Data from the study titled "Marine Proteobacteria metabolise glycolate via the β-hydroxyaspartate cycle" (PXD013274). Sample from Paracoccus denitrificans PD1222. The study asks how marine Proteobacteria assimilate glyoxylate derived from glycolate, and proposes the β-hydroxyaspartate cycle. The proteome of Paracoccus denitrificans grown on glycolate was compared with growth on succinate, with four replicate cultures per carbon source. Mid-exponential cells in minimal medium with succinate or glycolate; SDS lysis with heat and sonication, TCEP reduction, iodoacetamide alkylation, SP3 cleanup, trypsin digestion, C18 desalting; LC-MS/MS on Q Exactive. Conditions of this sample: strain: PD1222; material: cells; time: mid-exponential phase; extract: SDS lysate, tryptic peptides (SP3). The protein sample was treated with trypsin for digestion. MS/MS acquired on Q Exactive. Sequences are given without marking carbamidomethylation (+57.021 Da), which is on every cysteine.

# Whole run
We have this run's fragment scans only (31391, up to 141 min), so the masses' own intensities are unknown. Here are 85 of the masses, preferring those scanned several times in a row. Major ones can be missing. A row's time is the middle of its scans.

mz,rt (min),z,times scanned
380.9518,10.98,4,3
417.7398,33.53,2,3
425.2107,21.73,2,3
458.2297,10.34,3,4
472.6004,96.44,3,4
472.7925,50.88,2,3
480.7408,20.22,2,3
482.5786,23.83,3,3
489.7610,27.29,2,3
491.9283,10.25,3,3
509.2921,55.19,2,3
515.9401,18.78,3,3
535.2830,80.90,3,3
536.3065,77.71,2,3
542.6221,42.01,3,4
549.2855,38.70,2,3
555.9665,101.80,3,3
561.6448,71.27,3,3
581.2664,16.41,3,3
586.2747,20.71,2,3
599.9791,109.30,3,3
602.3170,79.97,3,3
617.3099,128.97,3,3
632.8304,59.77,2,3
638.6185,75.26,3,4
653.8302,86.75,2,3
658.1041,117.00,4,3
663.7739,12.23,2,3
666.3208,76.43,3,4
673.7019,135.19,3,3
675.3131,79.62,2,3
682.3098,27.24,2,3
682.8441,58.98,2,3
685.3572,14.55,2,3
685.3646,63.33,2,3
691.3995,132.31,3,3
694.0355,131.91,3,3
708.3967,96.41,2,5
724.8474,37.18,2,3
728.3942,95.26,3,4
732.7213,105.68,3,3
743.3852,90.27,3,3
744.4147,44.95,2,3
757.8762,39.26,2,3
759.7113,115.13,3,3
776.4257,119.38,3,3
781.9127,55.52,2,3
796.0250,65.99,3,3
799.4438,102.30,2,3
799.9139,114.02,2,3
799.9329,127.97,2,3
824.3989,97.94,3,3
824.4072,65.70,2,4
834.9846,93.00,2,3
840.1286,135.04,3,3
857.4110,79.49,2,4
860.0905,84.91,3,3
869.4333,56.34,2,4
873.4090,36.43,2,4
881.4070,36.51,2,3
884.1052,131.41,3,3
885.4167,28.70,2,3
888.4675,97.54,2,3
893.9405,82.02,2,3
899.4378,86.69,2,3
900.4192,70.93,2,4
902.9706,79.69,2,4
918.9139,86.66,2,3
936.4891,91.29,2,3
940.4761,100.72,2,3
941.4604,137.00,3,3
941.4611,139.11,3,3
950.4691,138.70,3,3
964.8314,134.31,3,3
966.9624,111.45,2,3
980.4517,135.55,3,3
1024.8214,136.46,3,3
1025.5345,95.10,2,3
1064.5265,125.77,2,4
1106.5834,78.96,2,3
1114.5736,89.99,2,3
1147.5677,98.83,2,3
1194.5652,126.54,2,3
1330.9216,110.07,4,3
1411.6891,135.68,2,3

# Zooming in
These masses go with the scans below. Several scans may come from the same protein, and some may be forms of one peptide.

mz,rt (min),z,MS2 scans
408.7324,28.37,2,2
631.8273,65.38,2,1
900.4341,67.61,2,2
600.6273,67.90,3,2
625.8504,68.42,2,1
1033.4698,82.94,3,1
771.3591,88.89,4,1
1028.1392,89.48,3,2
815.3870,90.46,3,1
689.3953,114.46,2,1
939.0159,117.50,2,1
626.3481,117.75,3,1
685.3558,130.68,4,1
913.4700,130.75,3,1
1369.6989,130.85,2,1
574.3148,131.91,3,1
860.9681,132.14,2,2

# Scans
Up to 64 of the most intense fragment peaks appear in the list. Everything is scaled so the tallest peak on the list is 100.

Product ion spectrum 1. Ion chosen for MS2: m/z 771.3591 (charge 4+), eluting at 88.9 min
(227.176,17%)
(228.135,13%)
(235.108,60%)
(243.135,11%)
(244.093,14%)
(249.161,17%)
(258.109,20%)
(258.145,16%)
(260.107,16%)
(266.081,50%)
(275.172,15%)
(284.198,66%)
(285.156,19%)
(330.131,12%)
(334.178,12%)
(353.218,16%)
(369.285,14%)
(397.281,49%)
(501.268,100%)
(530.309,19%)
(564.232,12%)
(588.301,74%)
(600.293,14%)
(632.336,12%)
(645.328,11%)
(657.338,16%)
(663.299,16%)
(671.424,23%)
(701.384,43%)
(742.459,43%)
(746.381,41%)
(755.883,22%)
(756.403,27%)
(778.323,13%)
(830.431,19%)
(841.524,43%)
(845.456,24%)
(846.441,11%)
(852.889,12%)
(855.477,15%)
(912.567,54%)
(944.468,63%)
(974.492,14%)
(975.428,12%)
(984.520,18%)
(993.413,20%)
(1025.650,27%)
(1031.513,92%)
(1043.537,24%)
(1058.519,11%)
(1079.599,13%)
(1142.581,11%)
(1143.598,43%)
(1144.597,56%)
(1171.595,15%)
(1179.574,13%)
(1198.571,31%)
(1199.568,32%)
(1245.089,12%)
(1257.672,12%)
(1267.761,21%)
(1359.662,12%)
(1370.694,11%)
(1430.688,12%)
Assignment: AYVDDVDASGIASMQEAGMQVNELSPEQK
Match confidence: probable
Next best: none close
Annotated peaks: b2+ 235.108, int(EAG) 258.109, y2-NH3+ 258.145, int(AGM) 260.107, y2+ 275.172, int(VDD) 330.131, b3+ 334.178, y4+ 501.268, b5+ 564.232, y5+ 588.301, b6+ 663.299, y6+ 701.384, b7+ 778.323, y7+ 830.431, y8+ 944.468, b10+ 993.413, y9+ 1043.537, y10+ 1171.595, y12+ 1359.662, y13+ 1430.688

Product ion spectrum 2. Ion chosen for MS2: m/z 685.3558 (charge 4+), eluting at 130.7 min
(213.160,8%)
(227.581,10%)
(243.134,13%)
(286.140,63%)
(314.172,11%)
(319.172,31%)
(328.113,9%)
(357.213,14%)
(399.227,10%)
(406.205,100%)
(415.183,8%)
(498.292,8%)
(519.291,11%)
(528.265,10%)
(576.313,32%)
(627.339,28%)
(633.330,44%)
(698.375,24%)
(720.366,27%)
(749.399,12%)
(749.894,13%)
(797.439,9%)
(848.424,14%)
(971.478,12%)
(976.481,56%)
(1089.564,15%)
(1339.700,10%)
Assignment: VADVLEAVDETVSALHIGAGASGGISGSR
Match confidence: secure
Next best: none close
Annotated peaks: int(VL) 213.160, int(LE) 243.134, b3+ 286.140, int(LEA) 314.172, y3+ 319.172, int(ADVL) 399.227, y4+ 406.205, int(EAVD) 415.183, b5+ 498.292, y5+ 519.291, y6+ 576.313, b6+ 627.339, y7+ 633.330, b7+ 698.375, y8+ 720.366, y17++ 749.399, y17++ M+1 749.894, b8+ 797.439, y10+ 848.424, y21++ 971.478, y12+ 976.481, y13+ 1089.564, y15+ 1339.700

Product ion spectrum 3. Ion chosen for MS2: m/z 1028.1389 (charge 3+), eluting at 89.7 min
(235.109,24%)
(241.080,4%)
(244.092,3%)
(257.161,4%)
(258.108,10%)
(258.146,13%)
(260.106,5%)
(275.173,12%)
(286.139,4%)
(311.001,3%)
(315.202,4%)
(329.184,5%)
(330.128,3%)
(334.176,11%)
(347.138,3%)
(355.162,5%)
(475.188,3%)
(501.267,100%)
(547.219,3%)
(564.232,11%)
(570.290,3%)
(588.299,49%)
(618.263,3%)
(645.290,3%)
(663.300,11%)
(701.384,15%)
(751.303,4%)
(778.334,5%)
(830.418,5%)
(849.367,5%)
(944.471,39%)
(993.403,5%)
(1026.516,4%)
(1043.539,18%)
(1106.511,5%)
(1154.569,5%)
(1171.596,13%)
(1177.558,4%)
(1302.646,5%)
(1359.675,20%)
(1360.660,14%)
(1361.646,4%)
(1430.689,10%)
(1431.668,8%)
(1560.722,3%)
The same neutral mass as scan 1, in a different charge state. The peaks in common include scan 1's y5+, y6+, y7+, y8+, y9+, y10+, y12+ and y13+.
Assignment: AYVDDVDASGIASMQEAGMQVNELSPEQK
Match confidence: secure
Next best: none close
Annotated peaks: b2+ 235.109, int(NE) 244.092, y2-H2O+ 257.161, int(QE) 258.108, y2-NH3+ 258.146, int(MQ) 260.106, y2+ 275.173, y5-NH3++ 286.139, int(ASGI) 329.184, int(VDD) 330.128, b3+ 334.176, int(SMQ) 347.138, int(PEQ) 355.162, y4+ 501.267, b5+ 564.232, y5-H2O+ 570.290, y5+ 588.299, b6-H2O+ 645.290, b6+ 663.300, y6+ 701.384, b7+ 778.334, y7+ 830.418, b8+ 849.367, y8+ 944.471, b10+ 993.403, y9-NH3+ 1026.516, y9+ 1043.539, b11+ 1106.511, y10-NH3+ 1154.569, y10+ 1171.596, b12+ 1177.558, y11+ 1302.646, y12+ 1359.675, y13+ 1430.689

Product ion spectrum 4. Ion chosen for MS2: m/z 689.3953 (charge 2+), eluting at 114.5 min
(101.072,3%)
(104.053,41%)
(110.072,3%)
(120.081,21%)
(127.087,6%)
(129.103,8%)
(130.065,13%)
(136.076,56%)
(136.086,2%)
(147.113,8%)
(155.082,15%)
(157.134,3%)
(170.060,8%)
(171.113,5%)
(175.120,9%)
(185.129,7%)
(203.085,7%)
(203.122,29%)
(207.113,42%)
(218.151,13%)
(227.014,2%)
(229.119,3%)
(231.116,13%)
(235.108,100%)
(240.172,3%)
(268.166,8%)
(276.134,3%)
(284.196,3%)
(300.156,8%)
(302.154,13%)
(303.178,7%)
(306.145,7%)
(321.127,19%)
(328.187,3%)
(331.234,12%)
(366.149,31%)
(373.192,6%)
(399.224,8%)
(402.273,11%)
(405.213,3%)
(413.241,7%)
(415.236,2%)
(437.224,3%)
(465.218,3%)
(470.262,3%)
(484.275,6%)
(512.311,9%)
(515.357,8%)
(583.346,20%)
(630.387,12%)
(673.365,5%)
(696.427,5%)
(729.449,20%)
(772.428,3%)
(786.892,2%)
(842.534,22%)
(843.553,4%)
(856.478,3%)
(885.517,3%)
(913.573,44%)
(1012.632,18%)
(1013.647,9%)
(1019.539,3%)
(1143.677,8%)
Assignment: YAMVALVDLAIAK
Match confidence: secure
Next best: none close
Annotated peaks: imm(M) 104.053, y1-H2O+ 129.103, imm(Y) 136.076, y1+ 147.113, int(AL-CO) 157.134, int(VA) 171.113, int(AL) 185.129, int(AM) 203.085, int(MV-CO) 203.122, a2+ 207.113, y2+ 218.151, int(DL) 229.119, int(MV) 231.116, b2+ 235.108, int(VAL) 284.196, int(DLA) 300.156, int(AMV) 302.154, int(LVD) 328.187, y3+ 331.234, b3+ 366.149, int(AMVA) 373.192, int(ALVD) 399.224, y4+ 402.273, int(DLAI) 413.241, int(MVAL) 415.236, a4+ 437.224, b4+ 465.218, y5+ 515.357, y6+ 630.387, y7+ 729.449, y8+ 842.534, y9+ 913.573, y10+ 1012.632, y11+ 1143.677

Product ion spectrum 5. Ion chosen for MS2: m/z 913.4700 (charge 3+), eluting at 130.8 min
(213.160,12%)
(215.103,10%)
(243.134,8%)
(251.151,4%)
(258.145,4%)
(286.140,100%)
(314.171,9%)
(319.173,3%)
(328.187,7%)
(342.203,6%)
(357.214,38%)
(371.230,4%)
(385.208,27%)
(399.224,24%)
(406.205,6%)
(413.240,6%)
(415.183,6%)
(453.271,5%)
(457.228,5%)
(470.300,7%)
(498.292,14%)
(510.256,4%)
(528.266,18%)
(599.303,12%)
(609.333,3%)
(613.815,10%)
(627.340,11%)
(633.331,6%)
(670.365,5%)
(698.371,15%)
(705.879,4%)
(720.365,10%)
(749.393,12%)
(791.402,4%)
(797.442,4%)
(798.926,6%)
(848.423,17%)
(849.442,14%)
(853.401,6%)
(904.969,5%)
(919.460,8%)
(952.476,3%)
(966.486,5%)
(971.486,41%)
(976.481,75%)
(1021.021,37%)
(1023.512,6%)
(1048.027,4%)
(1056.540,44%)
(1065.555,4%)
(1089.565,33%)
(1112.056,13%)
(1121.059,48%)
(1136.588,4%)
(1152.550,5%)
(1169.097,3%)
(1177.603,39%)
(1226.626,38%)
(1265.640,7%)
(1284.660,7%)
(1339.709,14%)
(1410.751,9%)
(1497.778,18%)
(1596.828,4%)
Same neutral mass as scan 2, in a different charge state and at about the same time. The peaks in common include that scan's y7+, y8+, y10+, y12+, y13+, y15+, y17++ and y21++.
Assignment: VADVLEAVDETVSALHIGAGASGGISGSR
Match confidence: secure
Next best: none close
Annotated peaks: int(VL) 213.160, int(DV) 215.103, int(LE) 243.134, int(LH) 251.151, a3+ 258.145, b3+ 286.140, int(LEA) 314.171, y3+ 319.173, int(DVL) 328.187, int(VLE) 342.203, a4+ 357.214, int(VSAL) 371.230, b4+ 385.208, int(ADVL) 399.224, y4+ 406.205, int(VLEA) 413.240, int(EAVD) 415.183, int(DVLE) 457.228, a5+ 470.300, b5+ 498.292, y14++ 613.815, b6+ 627.340, y7+ 633.331, b7+ 698.371, y16++ 705.879, y8+ 720.365, y17++ 749.393, y9+ 791.402, b8+ 797.442, y18++ 798.926, y10+ 848.423, y20-H2O++ 904.969, y11+ 919.460, y21++ 971.486, y12+ 976.481, y22++ 1021.021, y23-NH3++ 1048.027, y23++ 1056.540, y13+ 1089.565, y24-H2O++ 1112.056, y24++ 1121.059, y25-NH3++ 1169.097, y25++ 1177.603, y14+ 1226.626, y27++ 1284.660, y15+ 1339.709, y16+ 1410.751, y17+ 1497.778

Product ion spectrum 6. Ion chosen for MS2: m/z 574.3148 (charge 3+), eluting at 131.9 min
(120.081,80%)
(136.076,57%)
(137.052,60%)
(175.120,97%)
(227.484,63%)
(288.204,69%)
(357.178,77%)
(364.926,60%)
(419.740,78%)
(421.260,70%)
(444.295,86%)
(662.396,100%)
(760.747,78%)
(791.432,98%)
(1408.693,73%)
Assignment: QDISLPYLEQLFVR
Match confidence: probable
Next best: none close
Annotated peaks: imm(F) 120.081, imm(Y) 136.076, y1+ 175.120, b3+ 357.178, y3+ 421.260, y5+ 662.396, y6+ 791.432

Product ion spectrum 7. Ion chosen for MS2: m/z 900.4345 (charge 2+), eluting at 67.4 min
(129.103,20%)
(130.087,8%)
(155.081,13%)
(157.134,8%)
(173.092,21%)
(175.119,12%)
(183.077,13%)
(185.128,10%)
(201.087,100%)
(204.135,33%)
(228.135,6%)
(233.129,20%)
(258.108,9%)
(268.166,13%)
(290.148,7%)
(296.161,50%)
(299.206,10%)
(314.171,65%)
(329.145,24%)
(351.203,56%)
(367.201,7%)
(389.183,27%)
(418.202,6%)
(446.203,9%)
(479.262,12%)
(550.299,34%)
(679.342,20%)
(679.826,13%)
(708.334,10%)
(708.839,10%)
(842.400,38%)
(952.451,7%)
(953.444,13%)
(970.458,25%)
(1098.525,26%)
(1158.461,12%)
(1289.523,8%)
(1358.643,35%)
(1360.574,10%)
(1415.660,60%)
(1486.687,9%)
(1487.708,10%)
Assignment: EALAGPYQQYEAQFGK
Match confidence: secure
Next best: none close
Annotated peaks: y1-H2O+ 129.103, y1-NH3+ 130.087, int(GP) 155.081, int(AL-CO) 157.134, a2+ 173.092, b2-H2O+ 183.077, int(AL) 185.128, b2+ 201.087, y2+ 204.135, b3-H2O+ 296.161, b3+ 314.171, int(EAQ) 329.145, y3+ 351.203, b4-H2O+ 367.201, int(PYQ) 389.183, int(GPYQ) 446.203, y4+ 479.262, y5+ 550.299, y6+ 679.342, y11++ 679.826, y12++ 708.334, y12++ M+1 708.839, y7+ 842.400, y8-H2O+ 952.451, y8-NH3+ 953.444, y8+ 970.458, y9+ 1098.525, y11+ 1358.643, y12+ 1415.660, y13+ 1486.687

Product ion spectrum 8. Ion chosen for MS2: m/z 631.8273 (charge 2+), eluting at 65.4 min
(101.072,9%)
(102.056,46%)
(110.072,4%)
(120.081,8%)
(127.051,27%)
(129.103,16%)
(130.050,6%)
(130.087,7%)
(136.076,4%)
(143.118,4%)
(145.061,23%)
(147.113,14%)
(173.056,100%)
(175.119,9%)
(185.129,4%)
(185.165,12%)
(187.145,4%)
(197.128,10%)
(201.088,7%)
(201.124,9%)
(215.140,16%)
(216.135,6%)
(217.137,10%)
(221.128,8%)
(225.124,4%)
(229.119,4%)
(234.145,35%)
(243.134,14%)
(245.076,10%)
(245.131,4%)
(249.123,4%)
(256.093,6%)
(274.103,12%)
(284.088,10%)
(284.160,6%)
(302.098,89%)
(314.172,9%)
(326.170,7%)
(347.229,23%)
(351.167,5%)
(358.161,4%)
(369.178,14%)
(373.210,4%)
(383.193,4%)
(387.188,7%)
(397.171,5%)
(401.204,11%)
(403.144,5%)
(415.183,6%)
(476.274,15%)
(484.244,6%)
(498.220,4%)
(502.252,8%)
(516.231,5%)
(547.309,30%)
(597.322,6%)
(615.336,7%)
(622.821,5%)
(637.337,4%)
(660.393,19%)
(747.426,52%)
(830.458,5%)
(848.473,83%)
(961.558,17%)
Assignment: GDELTSLAEISK
Match confidence: secure
Next best: none close
Annotated peaks: imm(E) 102.056, y1-H2O+ 129.103, y1-NH3+ 130.087, a2+ 145.061, y1+ 147.113, b2+ 173.056, int(LA) 185.129, int(LT-CO) 187.145, int(LT-H2O) 197.128, int(AE) 201.088, int(SL) 201.124, int(LT) 215.140, y2-H2O+ 216.135, int(EL-H2O) 225.124, y2+ 234.145, int(EL) 243.134, int(DE) 245.076, a3+ 274.103, b3-H2O+ 284.088, b3+ 302.098, int(LAE) 314.172, y3+ 347.229, int(DEL) 358.161, int(TSLA) 373.210, a4+ 387.188, b4-H2O+ 397.171, int(SLAE) 401.204, b4+ 415.183, y4+ 476.274, b5-H2O+ 498.220, b5+ 516.231, y5+ 547.309, prec-H2O++ 622.821, y6+ 660.393, y7+ 747.426, y8-H2O+ 830.458, y8+ 848.473, y9+ 961.558

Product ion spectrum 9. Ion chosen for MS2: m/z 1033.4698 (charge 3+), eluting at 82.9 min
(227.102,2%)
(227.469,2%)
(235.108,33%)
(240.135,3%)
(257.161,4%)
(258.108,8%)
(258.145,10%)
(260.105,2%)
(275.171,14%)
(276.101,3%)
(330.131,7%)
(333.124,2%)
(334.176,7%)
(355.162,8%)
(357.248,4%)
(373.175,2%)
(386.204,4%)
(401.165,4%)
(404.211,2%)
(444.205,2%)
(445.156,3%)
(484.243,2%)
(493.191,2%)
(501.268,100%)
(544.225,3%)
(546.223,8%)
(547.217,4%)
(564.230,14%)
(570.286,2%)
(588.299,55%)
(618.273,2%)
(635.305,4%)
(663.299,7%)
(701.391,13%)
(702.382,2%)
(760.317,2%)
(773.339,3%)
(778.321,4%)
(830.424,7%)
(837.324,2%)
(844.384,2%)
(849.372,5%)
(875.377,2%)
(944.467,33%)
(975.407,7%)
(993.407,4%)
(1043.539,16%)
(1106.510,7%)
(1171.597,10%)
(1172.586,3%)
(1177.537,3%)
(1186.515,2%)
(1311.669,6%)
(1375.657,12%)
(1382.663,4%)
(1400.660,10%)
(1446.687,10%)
Compared with scan 1, this peptide measures about 15.98 Da heavier. The peaks in common include that scan's y2+, y4+, y5+, y6+, y7+, y8+, y9+ and y10+. Moved by the same mass: that scan's y12+ to 1375.657, y13+ to 1446.687.
Assignment: AYVDDVDASGIASMQEAGM(+15.99)QVNELSPEQK
Match confidence: secure
Next best: none close
Annotated peaks: int(PE) 227.102, b2+ 235.108, y2-H2O+ 257.161, int(QE) 258.108, y2-NH3+ 258.145, int(MQ) 260.105, y2+ 275.171, int(M(+15.99)Q) 276.101, int(VDD) 330.131, int(GM(+15.99)Q) 333.124, b3+ 334.176, int(PEQ) 355.162, int(VDAS) 373.175, y3-H2O+ 386.204, int(DVDA) 401.165, y3+ 404.211, int(NELS) 444.205, int(DDVD) 445.156, y4-NH3+ 484.243, int(YVDD) 493.191, y4+ 501.268, b5-H2O+ 546.223, b5+ 564.230, y5-H2O+ 570.286, y5+ 588.299, a6+ 635.305, b6+ 663.299, y6+ 701.391, b7-H2O+ 760.317, b7+ 778.321, y7+ 830.424, b8+ 849.372, y8+ 944.467, b10-H2O+ 975.407, b10+ 993.407, y9+ 1043.539, b11+ 1106.510, y10+ 1171.597, b12+ 1177.537, y12+ 1375.657, y13+ 1446.687

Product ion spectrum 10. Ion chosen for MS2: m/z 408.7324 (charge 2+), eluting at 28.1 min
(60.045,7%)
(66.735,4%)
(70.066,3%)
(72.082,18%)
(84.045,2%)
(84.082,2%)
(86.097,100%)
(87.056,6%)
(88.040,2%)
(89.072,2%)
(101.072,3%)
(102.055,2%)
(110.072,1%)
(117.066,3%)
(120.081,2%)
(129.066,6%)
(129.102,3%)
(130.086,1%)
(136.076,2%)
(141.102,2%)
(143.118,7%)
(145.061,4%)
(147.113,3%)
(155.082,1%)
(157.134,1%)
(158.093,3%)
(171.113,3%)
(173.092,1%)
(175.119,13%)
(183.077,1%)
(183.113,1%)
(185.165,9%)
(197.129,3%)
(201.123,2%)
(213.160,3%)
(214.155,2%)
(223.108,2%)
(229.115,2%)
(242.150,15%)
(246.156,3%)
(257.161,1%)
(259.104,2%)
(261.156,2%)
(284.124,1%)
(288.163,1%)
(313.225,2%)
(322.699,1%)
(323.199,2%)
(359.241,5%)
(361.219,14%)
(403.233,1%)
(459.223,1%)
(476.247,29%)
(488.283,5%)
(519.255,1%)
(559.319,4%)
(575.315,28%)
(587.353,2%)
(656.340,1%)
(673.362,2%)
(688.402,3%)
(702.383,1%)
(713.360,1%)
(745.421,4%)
Assignment: AGLVDSVR
Match confidence: secure
Next best: none close
Annotated peaks: imm(S) 60.045, imm(V) 72.082, imm(L/I) 86.097, imm(D) 88.040, a2+ 101.072, b2+ 129.066, int(GL-CO) 143.118, y1-NH3+ 158.093, int(GL) 171.113, y1+ 175.119, int(LV-CO) 185.165, int(LV) 213.160, a3+ 214.155, b3+ 242.150, y2-NH3+ 257.161, y5++ 288.163, y3+ 361.219, y4-NH3+ 459.223, y4+ 476.247, y5+ 575.315, y6+ 688.402, y7+ 745.421

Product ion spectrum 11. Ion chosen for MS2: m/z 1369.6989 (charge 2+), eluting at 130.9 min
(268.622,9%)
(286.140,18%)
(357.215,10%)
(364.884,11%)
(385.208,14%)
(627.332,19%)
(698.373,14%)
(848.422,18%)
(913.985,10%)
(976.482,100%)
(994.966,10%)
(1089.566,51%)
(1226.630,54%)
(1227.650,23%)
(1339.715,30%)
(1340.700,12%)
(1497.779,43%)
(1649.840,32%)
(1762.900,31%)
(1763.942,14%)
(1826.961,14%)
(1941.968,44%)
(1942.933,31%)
The same neutral mass as scan 5, at another charge and at about the same time. Recurring here: scan 5's b6+, b7+, y10+, y12+, y13+, y14+, y15+ and y17+.
Assignment: VADVLEAVDETVSALHIGAGASGGISGSR
Match confidence: probable
Next best: none close
Annotated peaks: b3+ 286.140, a4+ 357.215, b4+ 385.208, b6+ 627.332, b7+ 698.373, y10+ 848.422, y12+ 976.482, y13+ 1089.566, y14+ 1226.630, y15+ 1339.715, y17+ 1497.779, b16+ 1649.840, y21+ 1941.968

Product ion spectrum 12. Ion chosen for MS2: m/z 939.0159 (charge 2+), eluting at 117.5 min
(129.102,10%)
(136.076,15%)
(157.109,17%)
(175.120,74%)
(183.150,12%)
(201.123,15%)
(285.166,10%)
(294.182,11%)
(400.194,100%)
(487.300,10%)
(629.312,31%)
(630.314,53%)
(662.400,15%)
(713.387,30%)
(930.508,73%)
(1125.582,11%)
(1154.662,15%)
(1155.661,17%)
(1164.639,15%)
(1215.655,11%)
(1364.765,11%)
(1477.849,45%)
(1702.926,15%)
Assignment: RQDISLPYLEQLFVR
Match confidence: probable
Next best: none close
Annotated peaks: imm(Y) 136.076, y1-H2O+ 157.109, y1+ 175.120, int(IS) 201.123, b2+ 285.166, b3+ 400.194, y5+ 662.400, b6+ 713.387, prec-NH3++ 930.508, y9+ 1164.639, b10+ 1215.655, y11+ 1364.765, y12+ 1477.849, b14+ 1702.926

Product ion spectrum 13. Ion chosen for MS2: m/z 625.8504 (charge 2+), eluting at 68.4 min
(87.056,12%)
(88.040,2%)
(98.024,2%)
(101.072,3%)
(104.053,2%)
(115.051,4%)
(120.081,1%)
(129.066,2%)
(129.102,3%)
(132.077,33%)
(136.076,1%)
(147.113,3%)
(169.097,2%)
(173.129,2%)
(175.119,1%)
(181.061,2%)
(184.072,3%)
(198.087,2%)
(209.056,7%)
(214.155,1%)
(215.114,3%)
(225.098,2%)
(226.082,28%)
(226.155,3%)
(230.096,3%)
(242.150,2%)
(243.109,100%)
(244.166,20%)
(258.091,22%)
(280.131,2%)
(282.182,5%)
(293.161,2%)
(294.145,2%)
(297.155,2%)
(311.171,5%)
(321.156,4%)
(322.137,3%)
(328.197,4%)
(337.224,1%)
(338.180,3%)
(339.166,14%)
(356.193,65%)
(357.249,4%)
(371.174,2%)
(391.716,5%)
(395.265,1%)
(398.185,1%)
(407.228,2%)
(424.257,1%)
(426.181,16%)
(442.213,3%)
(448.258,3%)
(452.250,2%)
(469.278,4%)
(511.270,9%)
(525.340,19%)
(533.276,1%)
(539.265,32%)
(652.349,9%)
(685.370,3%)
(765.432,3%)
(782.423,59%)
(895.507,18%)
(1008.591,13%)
Assignment: NQLLPCPALPK
Match confidence: secure
Next best: none close
Annotated peaks: a1+ 87.056, imm(Q) 101.072, y1-H2O+ 129.102, y1+ 147.113, int(PA) 169.097, int(QL-CO) 214.155, a2+ 215.114, b2-H2O+ 225.098, b2-NH3+ 226.082, y2-H2O+ 226.155, int(PC-CO) 230.096, int(QL) 242.150, b2+ 243.109, y2+ 244.166, int(PC) 258.091, int(PAL) 282.182, a3+ 328.197, b3-H2O+ 338.180, b3-NH3+ 339.166, b3+ 356.193, y3+ 357.249, int(LPC) 371.174, y7++ 391.716, int(PCPA) 426.181, int(CPAL) 442.213, y8++ 448.258, b4-NH3+ 452.250, b4+ 469.278, y5+ 525.340, int(PCPAL) 539.265, y6+ 685.370, y7+ 782.423, y8+ 895.507, y9+ 1008.591

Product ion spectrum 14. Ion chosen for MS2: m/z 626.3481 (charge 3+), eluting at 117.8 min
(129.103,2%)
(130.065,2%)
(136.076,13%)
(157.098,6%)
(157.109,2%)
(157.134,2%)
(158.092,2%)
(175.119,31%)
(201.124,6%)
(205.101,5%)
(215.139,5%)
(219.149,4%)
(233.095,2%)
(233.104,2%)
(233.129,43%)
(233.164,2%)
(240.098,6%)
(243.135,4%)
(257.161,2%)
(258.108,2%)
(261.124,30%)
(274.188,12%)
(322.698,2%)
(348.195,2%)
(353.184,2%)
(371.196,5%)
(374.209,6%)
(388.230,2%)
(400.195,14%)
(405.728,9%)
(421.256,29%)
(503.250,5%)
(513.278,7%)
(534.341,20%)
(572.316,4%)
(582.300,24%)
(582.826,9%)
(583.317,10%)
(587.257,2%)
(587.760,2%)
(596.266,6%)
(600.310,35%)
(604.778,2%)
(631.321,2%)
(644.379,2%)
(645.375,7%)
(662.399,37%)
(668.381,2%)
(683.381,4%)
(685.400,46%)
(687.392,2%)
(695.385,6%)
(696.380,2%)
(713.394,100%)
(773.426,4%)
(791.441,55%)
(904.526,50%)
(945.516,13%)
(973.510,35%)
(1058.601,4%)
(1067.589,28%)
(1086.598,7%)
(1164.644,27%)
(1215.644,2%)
The same neutral mass as scan 12, at another charge and at about the same time. Shared peaks include that scan's b3+, b6+, b10+, y1+, y5+ and y9+.
Assignment: RQDISLPYLEQLFVR
Match confidence: secure
Next best: none close
Annotated peaks: imm(Y) 136.076, y1-H2O+ 157.109, y1-NH3+ 158.092, y1+ 175.119, int(IS) 201.124, int(LE-CO) 215.139, int(PY-CO) 233.129, int(EQ-H2O) 240.098, int(LE) 243.135, y2-NH3+ 257.161, int(EQ) 258.108, int(PY) 261.124, y2+ 274.188, b6-H2O++ 348.195, int(LEQ-H2O) 353.184, int(LEQ) 371.196, int(LPY) 374.209, b3+ 400.195, b7++ 405.728, y3+ 421.256, int(PYLE) 503.250, b4+ 513.278, y4+ 534.341, a5+ 572.316, b5-H2O+ 582.300, y9++ 582.826, b5+ 600.310, y5-NH3+ 645.375, y5+ 662.399, a6+ 685.400, b6-H2O+ 695.385, b6+ 713.394, y6-H2O+ 773.426, y6+ 791.441, y7+ 904.526, a8+ 945.516, b8+ 973.510, a9+ 1058.601, y8+ 1067.589, b9+ 1086.598, y9+ 1164.644, b10+ 1215.644

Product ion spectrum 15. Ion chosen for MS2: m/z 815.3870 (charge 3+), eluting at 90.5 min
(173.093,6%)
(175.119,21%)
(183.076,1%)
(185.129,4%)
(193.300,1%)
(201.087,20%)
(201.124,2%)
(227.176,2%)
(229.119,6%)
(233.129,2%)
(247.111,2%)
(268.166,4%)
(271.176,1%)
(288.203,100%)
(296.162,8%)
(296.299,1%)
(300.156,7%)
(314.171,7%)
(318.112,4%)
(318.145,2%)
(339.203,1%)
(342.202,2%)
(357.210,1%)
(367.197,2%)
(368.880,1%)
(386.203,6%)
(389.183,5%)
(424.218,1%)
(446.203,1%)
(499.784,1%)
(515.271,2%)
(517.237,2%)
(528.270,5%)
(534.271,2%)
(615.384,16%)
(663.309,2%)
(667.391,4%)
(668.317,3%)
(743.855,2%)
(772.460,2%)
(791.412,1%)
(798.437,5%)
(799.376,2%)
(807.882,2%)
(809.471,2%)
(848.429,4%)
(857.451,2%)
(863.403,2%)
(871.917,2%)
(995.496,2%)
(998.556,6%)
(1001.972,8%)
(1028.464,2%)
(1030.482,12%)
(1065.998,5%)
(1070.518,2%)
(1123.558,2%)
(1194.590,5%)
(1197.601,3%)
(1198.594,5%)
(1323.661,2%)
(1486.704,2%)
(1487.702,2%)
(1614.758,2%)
Relative to scan 7, this peptide measures about 644.28 Da heavier. The peaks in common include that scan's b2+ and b3+. Moved by the same mass: scan 7's y2+ to 848.429 (y7+ here), y3+ to 995.496 (y8+ here), y4+ to 1123.558 (y9+ here), y5+ to 1194.590 (y10+ here), y7+ to 1486.704 (y12+ here).
Assignment: EALAGPYQQYEAQFGKELMDR
Match confidence: secure
Next best: none close
Annotated peaks: a2+ 173.093, y1+ 175.119, b2-H2O+ 183.076, b2+ 201.087, b3-H2O+ 296.162, b3+ 314.171, int(GPY) 318.145, int(LAGP) 339.203, b4-H2O+ 367.197, int(PYQ) 389.183, b5-H2O+ 424.218, int(GPYQ) 446.203, y4+ 534.271, y5+ 663.309, y12++ 743.855, y6+ 791.412, y13-NH3++ 799.376, y13++ 807.882, y7+ 848.429, y14-NH3++ 863.403, y14++ 871.917, y8+ 995.496, y16++ 1001.972, y17++ 1030.482, y18++ 1065.998, y9+ 1123.558, y10+ 1194.590, y12+ 1486.704, y12+ M+1 1487.702, y13+ 1614.758

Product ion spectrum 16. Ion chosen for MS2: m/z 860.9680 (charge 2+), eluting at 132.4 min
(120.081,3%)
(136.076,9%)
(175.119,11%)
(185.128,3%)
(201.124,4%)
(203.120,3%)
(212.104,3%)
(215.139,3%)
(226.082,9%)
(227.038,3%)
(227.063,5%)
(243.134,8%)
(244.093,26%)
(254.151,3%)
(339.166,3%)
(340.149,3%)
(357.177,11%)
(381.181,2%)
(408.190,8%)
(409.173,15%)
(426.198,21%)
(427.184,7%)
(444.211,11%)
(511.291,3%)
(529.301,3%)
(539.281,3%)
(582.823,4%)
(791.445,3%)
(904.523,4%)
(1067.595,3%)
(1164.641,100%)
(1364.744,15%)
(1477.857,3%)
Same neutral mass as scan 6, in a different charge state and at about the same time. Shared peaks include that scan's b3+, y1+ and y6+.
Assignment: QDISLPYLEQLFVR
Match confidence: secure
Next best: none close
Annotated peaks: imm(F) 120.081, imm(Y) 136.076, y1+ 175.119, int(IS) 201.124, int(LE-CO) 215.139, b2-H2O+ 226.082, b2-NH3+ 227.063, int(LE) 243.134, b2+ 244.093, b3-H2O+ 339.166, b3-NH3+ 340.149, b3+ 357.177, b4-H2O+ 426.198, b4-NH3+ 427.184, b4+ 444.211, b5-H2O+ 539.281, y9++ 582.823, y6+ 791.445, y7+ 904.523, y8+ 1067.595, y9+ 1164.641, y11+ 1364.744, y12+ 1477.857

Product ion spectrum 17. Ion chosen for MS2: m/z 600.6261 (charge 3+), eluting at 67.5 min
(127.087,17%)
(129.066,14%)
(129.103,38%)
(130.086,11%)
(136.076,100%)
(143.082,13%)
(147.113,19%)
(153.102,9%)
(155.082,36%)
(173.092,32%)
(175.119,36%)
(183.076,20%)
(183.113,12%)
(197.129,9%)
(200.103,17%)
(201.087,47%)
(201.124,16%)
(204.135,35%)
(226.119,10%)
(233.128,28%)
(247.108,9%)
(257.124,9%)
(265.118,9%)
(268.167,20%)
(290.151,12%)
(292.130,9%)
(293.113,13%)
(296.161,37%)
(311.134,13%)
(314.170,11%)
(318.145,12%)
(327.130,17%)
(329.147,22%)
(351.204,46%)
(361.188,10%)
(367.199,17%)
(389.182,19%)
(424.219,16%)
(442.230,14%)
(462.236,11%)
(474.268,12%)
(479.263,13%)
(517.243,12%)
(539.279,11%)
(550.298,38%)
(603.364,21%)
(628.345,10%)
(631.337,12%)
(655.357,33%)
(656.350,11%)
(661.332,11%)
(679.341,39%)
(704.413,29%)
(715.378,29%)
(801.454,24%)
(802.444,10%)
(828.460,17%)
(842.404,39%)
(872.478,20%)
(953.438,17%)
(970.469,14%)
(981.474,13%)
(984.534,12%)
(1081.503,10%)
Same neutral mass as scan 7, at another charge and at about the same time. Shared peaks include that scan's b3+, y2+, y3+, y4+, y5+, y6+, y7+ and y8+.
Assignment: EALAGPYQQYEAQFGK
Match confidence: secure
Next best: none close
Annotated peaks: int(GP-CO) 127.087, int(AG) 129.066, y1-H2O+ 129.103, y1-NH3+ 130.086, imm(Y) 136.076, y1+ 147.113, int(GP) 155.082, a2+ 173.092, b2-H2O+ 183.076, int(AQ) 200.103, b2+ 201.087, y2+ 204.135, int(AGP) 226.119, int(QQ) 257.124, int(YE-CO) 265.118, int(YQ) 292.130, int(YE) 293.113, b3-H2O+ 296.161, int(EAQ-H2O) 311.134, b3+ 314.170, int(GPY) 318.145, int(EAQ) 329.147, y3+ 351.204, b4-H2O+ 367.199, int(PYQ) 389.182, b5-H2O+ 424.219, b5+ 442.230, y4-NH3+ 462.236, y4+ 479.263, int(PYQQ) 517.243, b6+ 539.279, y5+ 550.298, y6-H2O+ 661.332, y6+ 679.341, y7+ 842.404, y8-NH3+ 953.438, y8+ 970.469, y9-NH3+ 1081.503

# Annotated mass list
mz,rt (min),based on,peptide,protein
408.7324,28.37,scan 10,AGLVDSVR,"Transcriptional regulator, BadM/Rrf2 family (A1B698)"
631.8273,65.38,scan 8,GDELTSLAEISK,"Transcriptional regulator, BadM/Rrf2 family (A1B698)"
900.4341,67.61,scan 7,EALAGPYQQYEAQFGK,"TRAP dicarboxylate transporter, DctP subunit (A1BB82)"
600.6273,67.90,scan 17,EALAGPYQQYEAQFGK,"TRAP dicarboxylate transporter, DctP subunit (A1BB82)"
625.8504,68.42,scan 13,NQLLPCPALPK,"Transcriptional regulator, BadM/Rrf2 family (A1B698)"
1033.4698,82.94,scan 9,AYVDDVDASGIASMQEAGM(+15.99)QVNELSPEQK,"TRAP dicarboxylate transporter, DctP subunit (A1BB82)"
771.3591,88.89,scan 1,AYVDDVDASGIASMQEAGMQVNELSPEQK,"TRAP dicarboxylate transporter, DctP subunit (A1BB82)"
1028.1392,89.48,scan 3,AYVDDVDASGIASMQEAGMQVNELSPEQK,"TRAP dicarboxylate transporter, DctP subunit (A1BB82)"
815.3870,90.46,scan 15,EALAGPYQQYEAQFGKELMDR,"TRAP dicarboxylate transporter, DctP subunit (A1BB82)"
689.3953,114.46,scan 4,YAMVALVDLAIAK,"Transcriptional regulator, BadM/Rrf2 family (A1B698)"
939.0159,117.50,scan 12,RQDISLPYLEQLFVR,"Transcriptional regulator, BadM/Rrf2 family (A1B698)"
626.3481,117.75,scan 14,RQDISLPYLEQLFVR,"Transcriptional regulator, BadM/Rrf2 family (A1B698)"
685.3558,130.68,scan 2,VADVLEAVDETVSALHIGAGASGGISGSR,"Transcriptional regulator, BadM/Rrf2 family (A1B698)"
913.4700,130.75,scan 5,VADVLEAVDETVSALHIGAGASGGISGSR,"Transcriptional regulator, BadM/Rrf2 family (A1B698)"
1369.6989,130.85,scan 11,VADVLEAVDETVSALHIGAGASGGISGSR,"Transcriptional regulator, BadM/Rrf2 family (A1B698)"
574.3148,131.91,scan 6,QDISLPYLEQLFVR,"Transcriptional regulator, BadM/Rrf2 family (A1B698)"
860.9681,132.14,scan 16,QDISLPYLEQLFVR,"Transcriptional regulator, BadM/Rrf2 family (A1B698)"

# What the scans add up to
- Scans 1, 3, 7, 9, 15 and 17: 3 peptides of TRAP dicarboxylate transporter, DctP subunit (Pden_4715, A1BB82). These scans cover residues 264-292 and 297-317 of its 322 residues.
- Scans 2, 4, 5, 6, 8, 10, 11, 12, 13, 14 and 16: 7 peptides of Transcriptional regulator, BadM/Rrf2 family (Pden_2958, A1B698). These scans cover residues 9-48, 52-59, 76-104 and 135-145 of its 152 residues.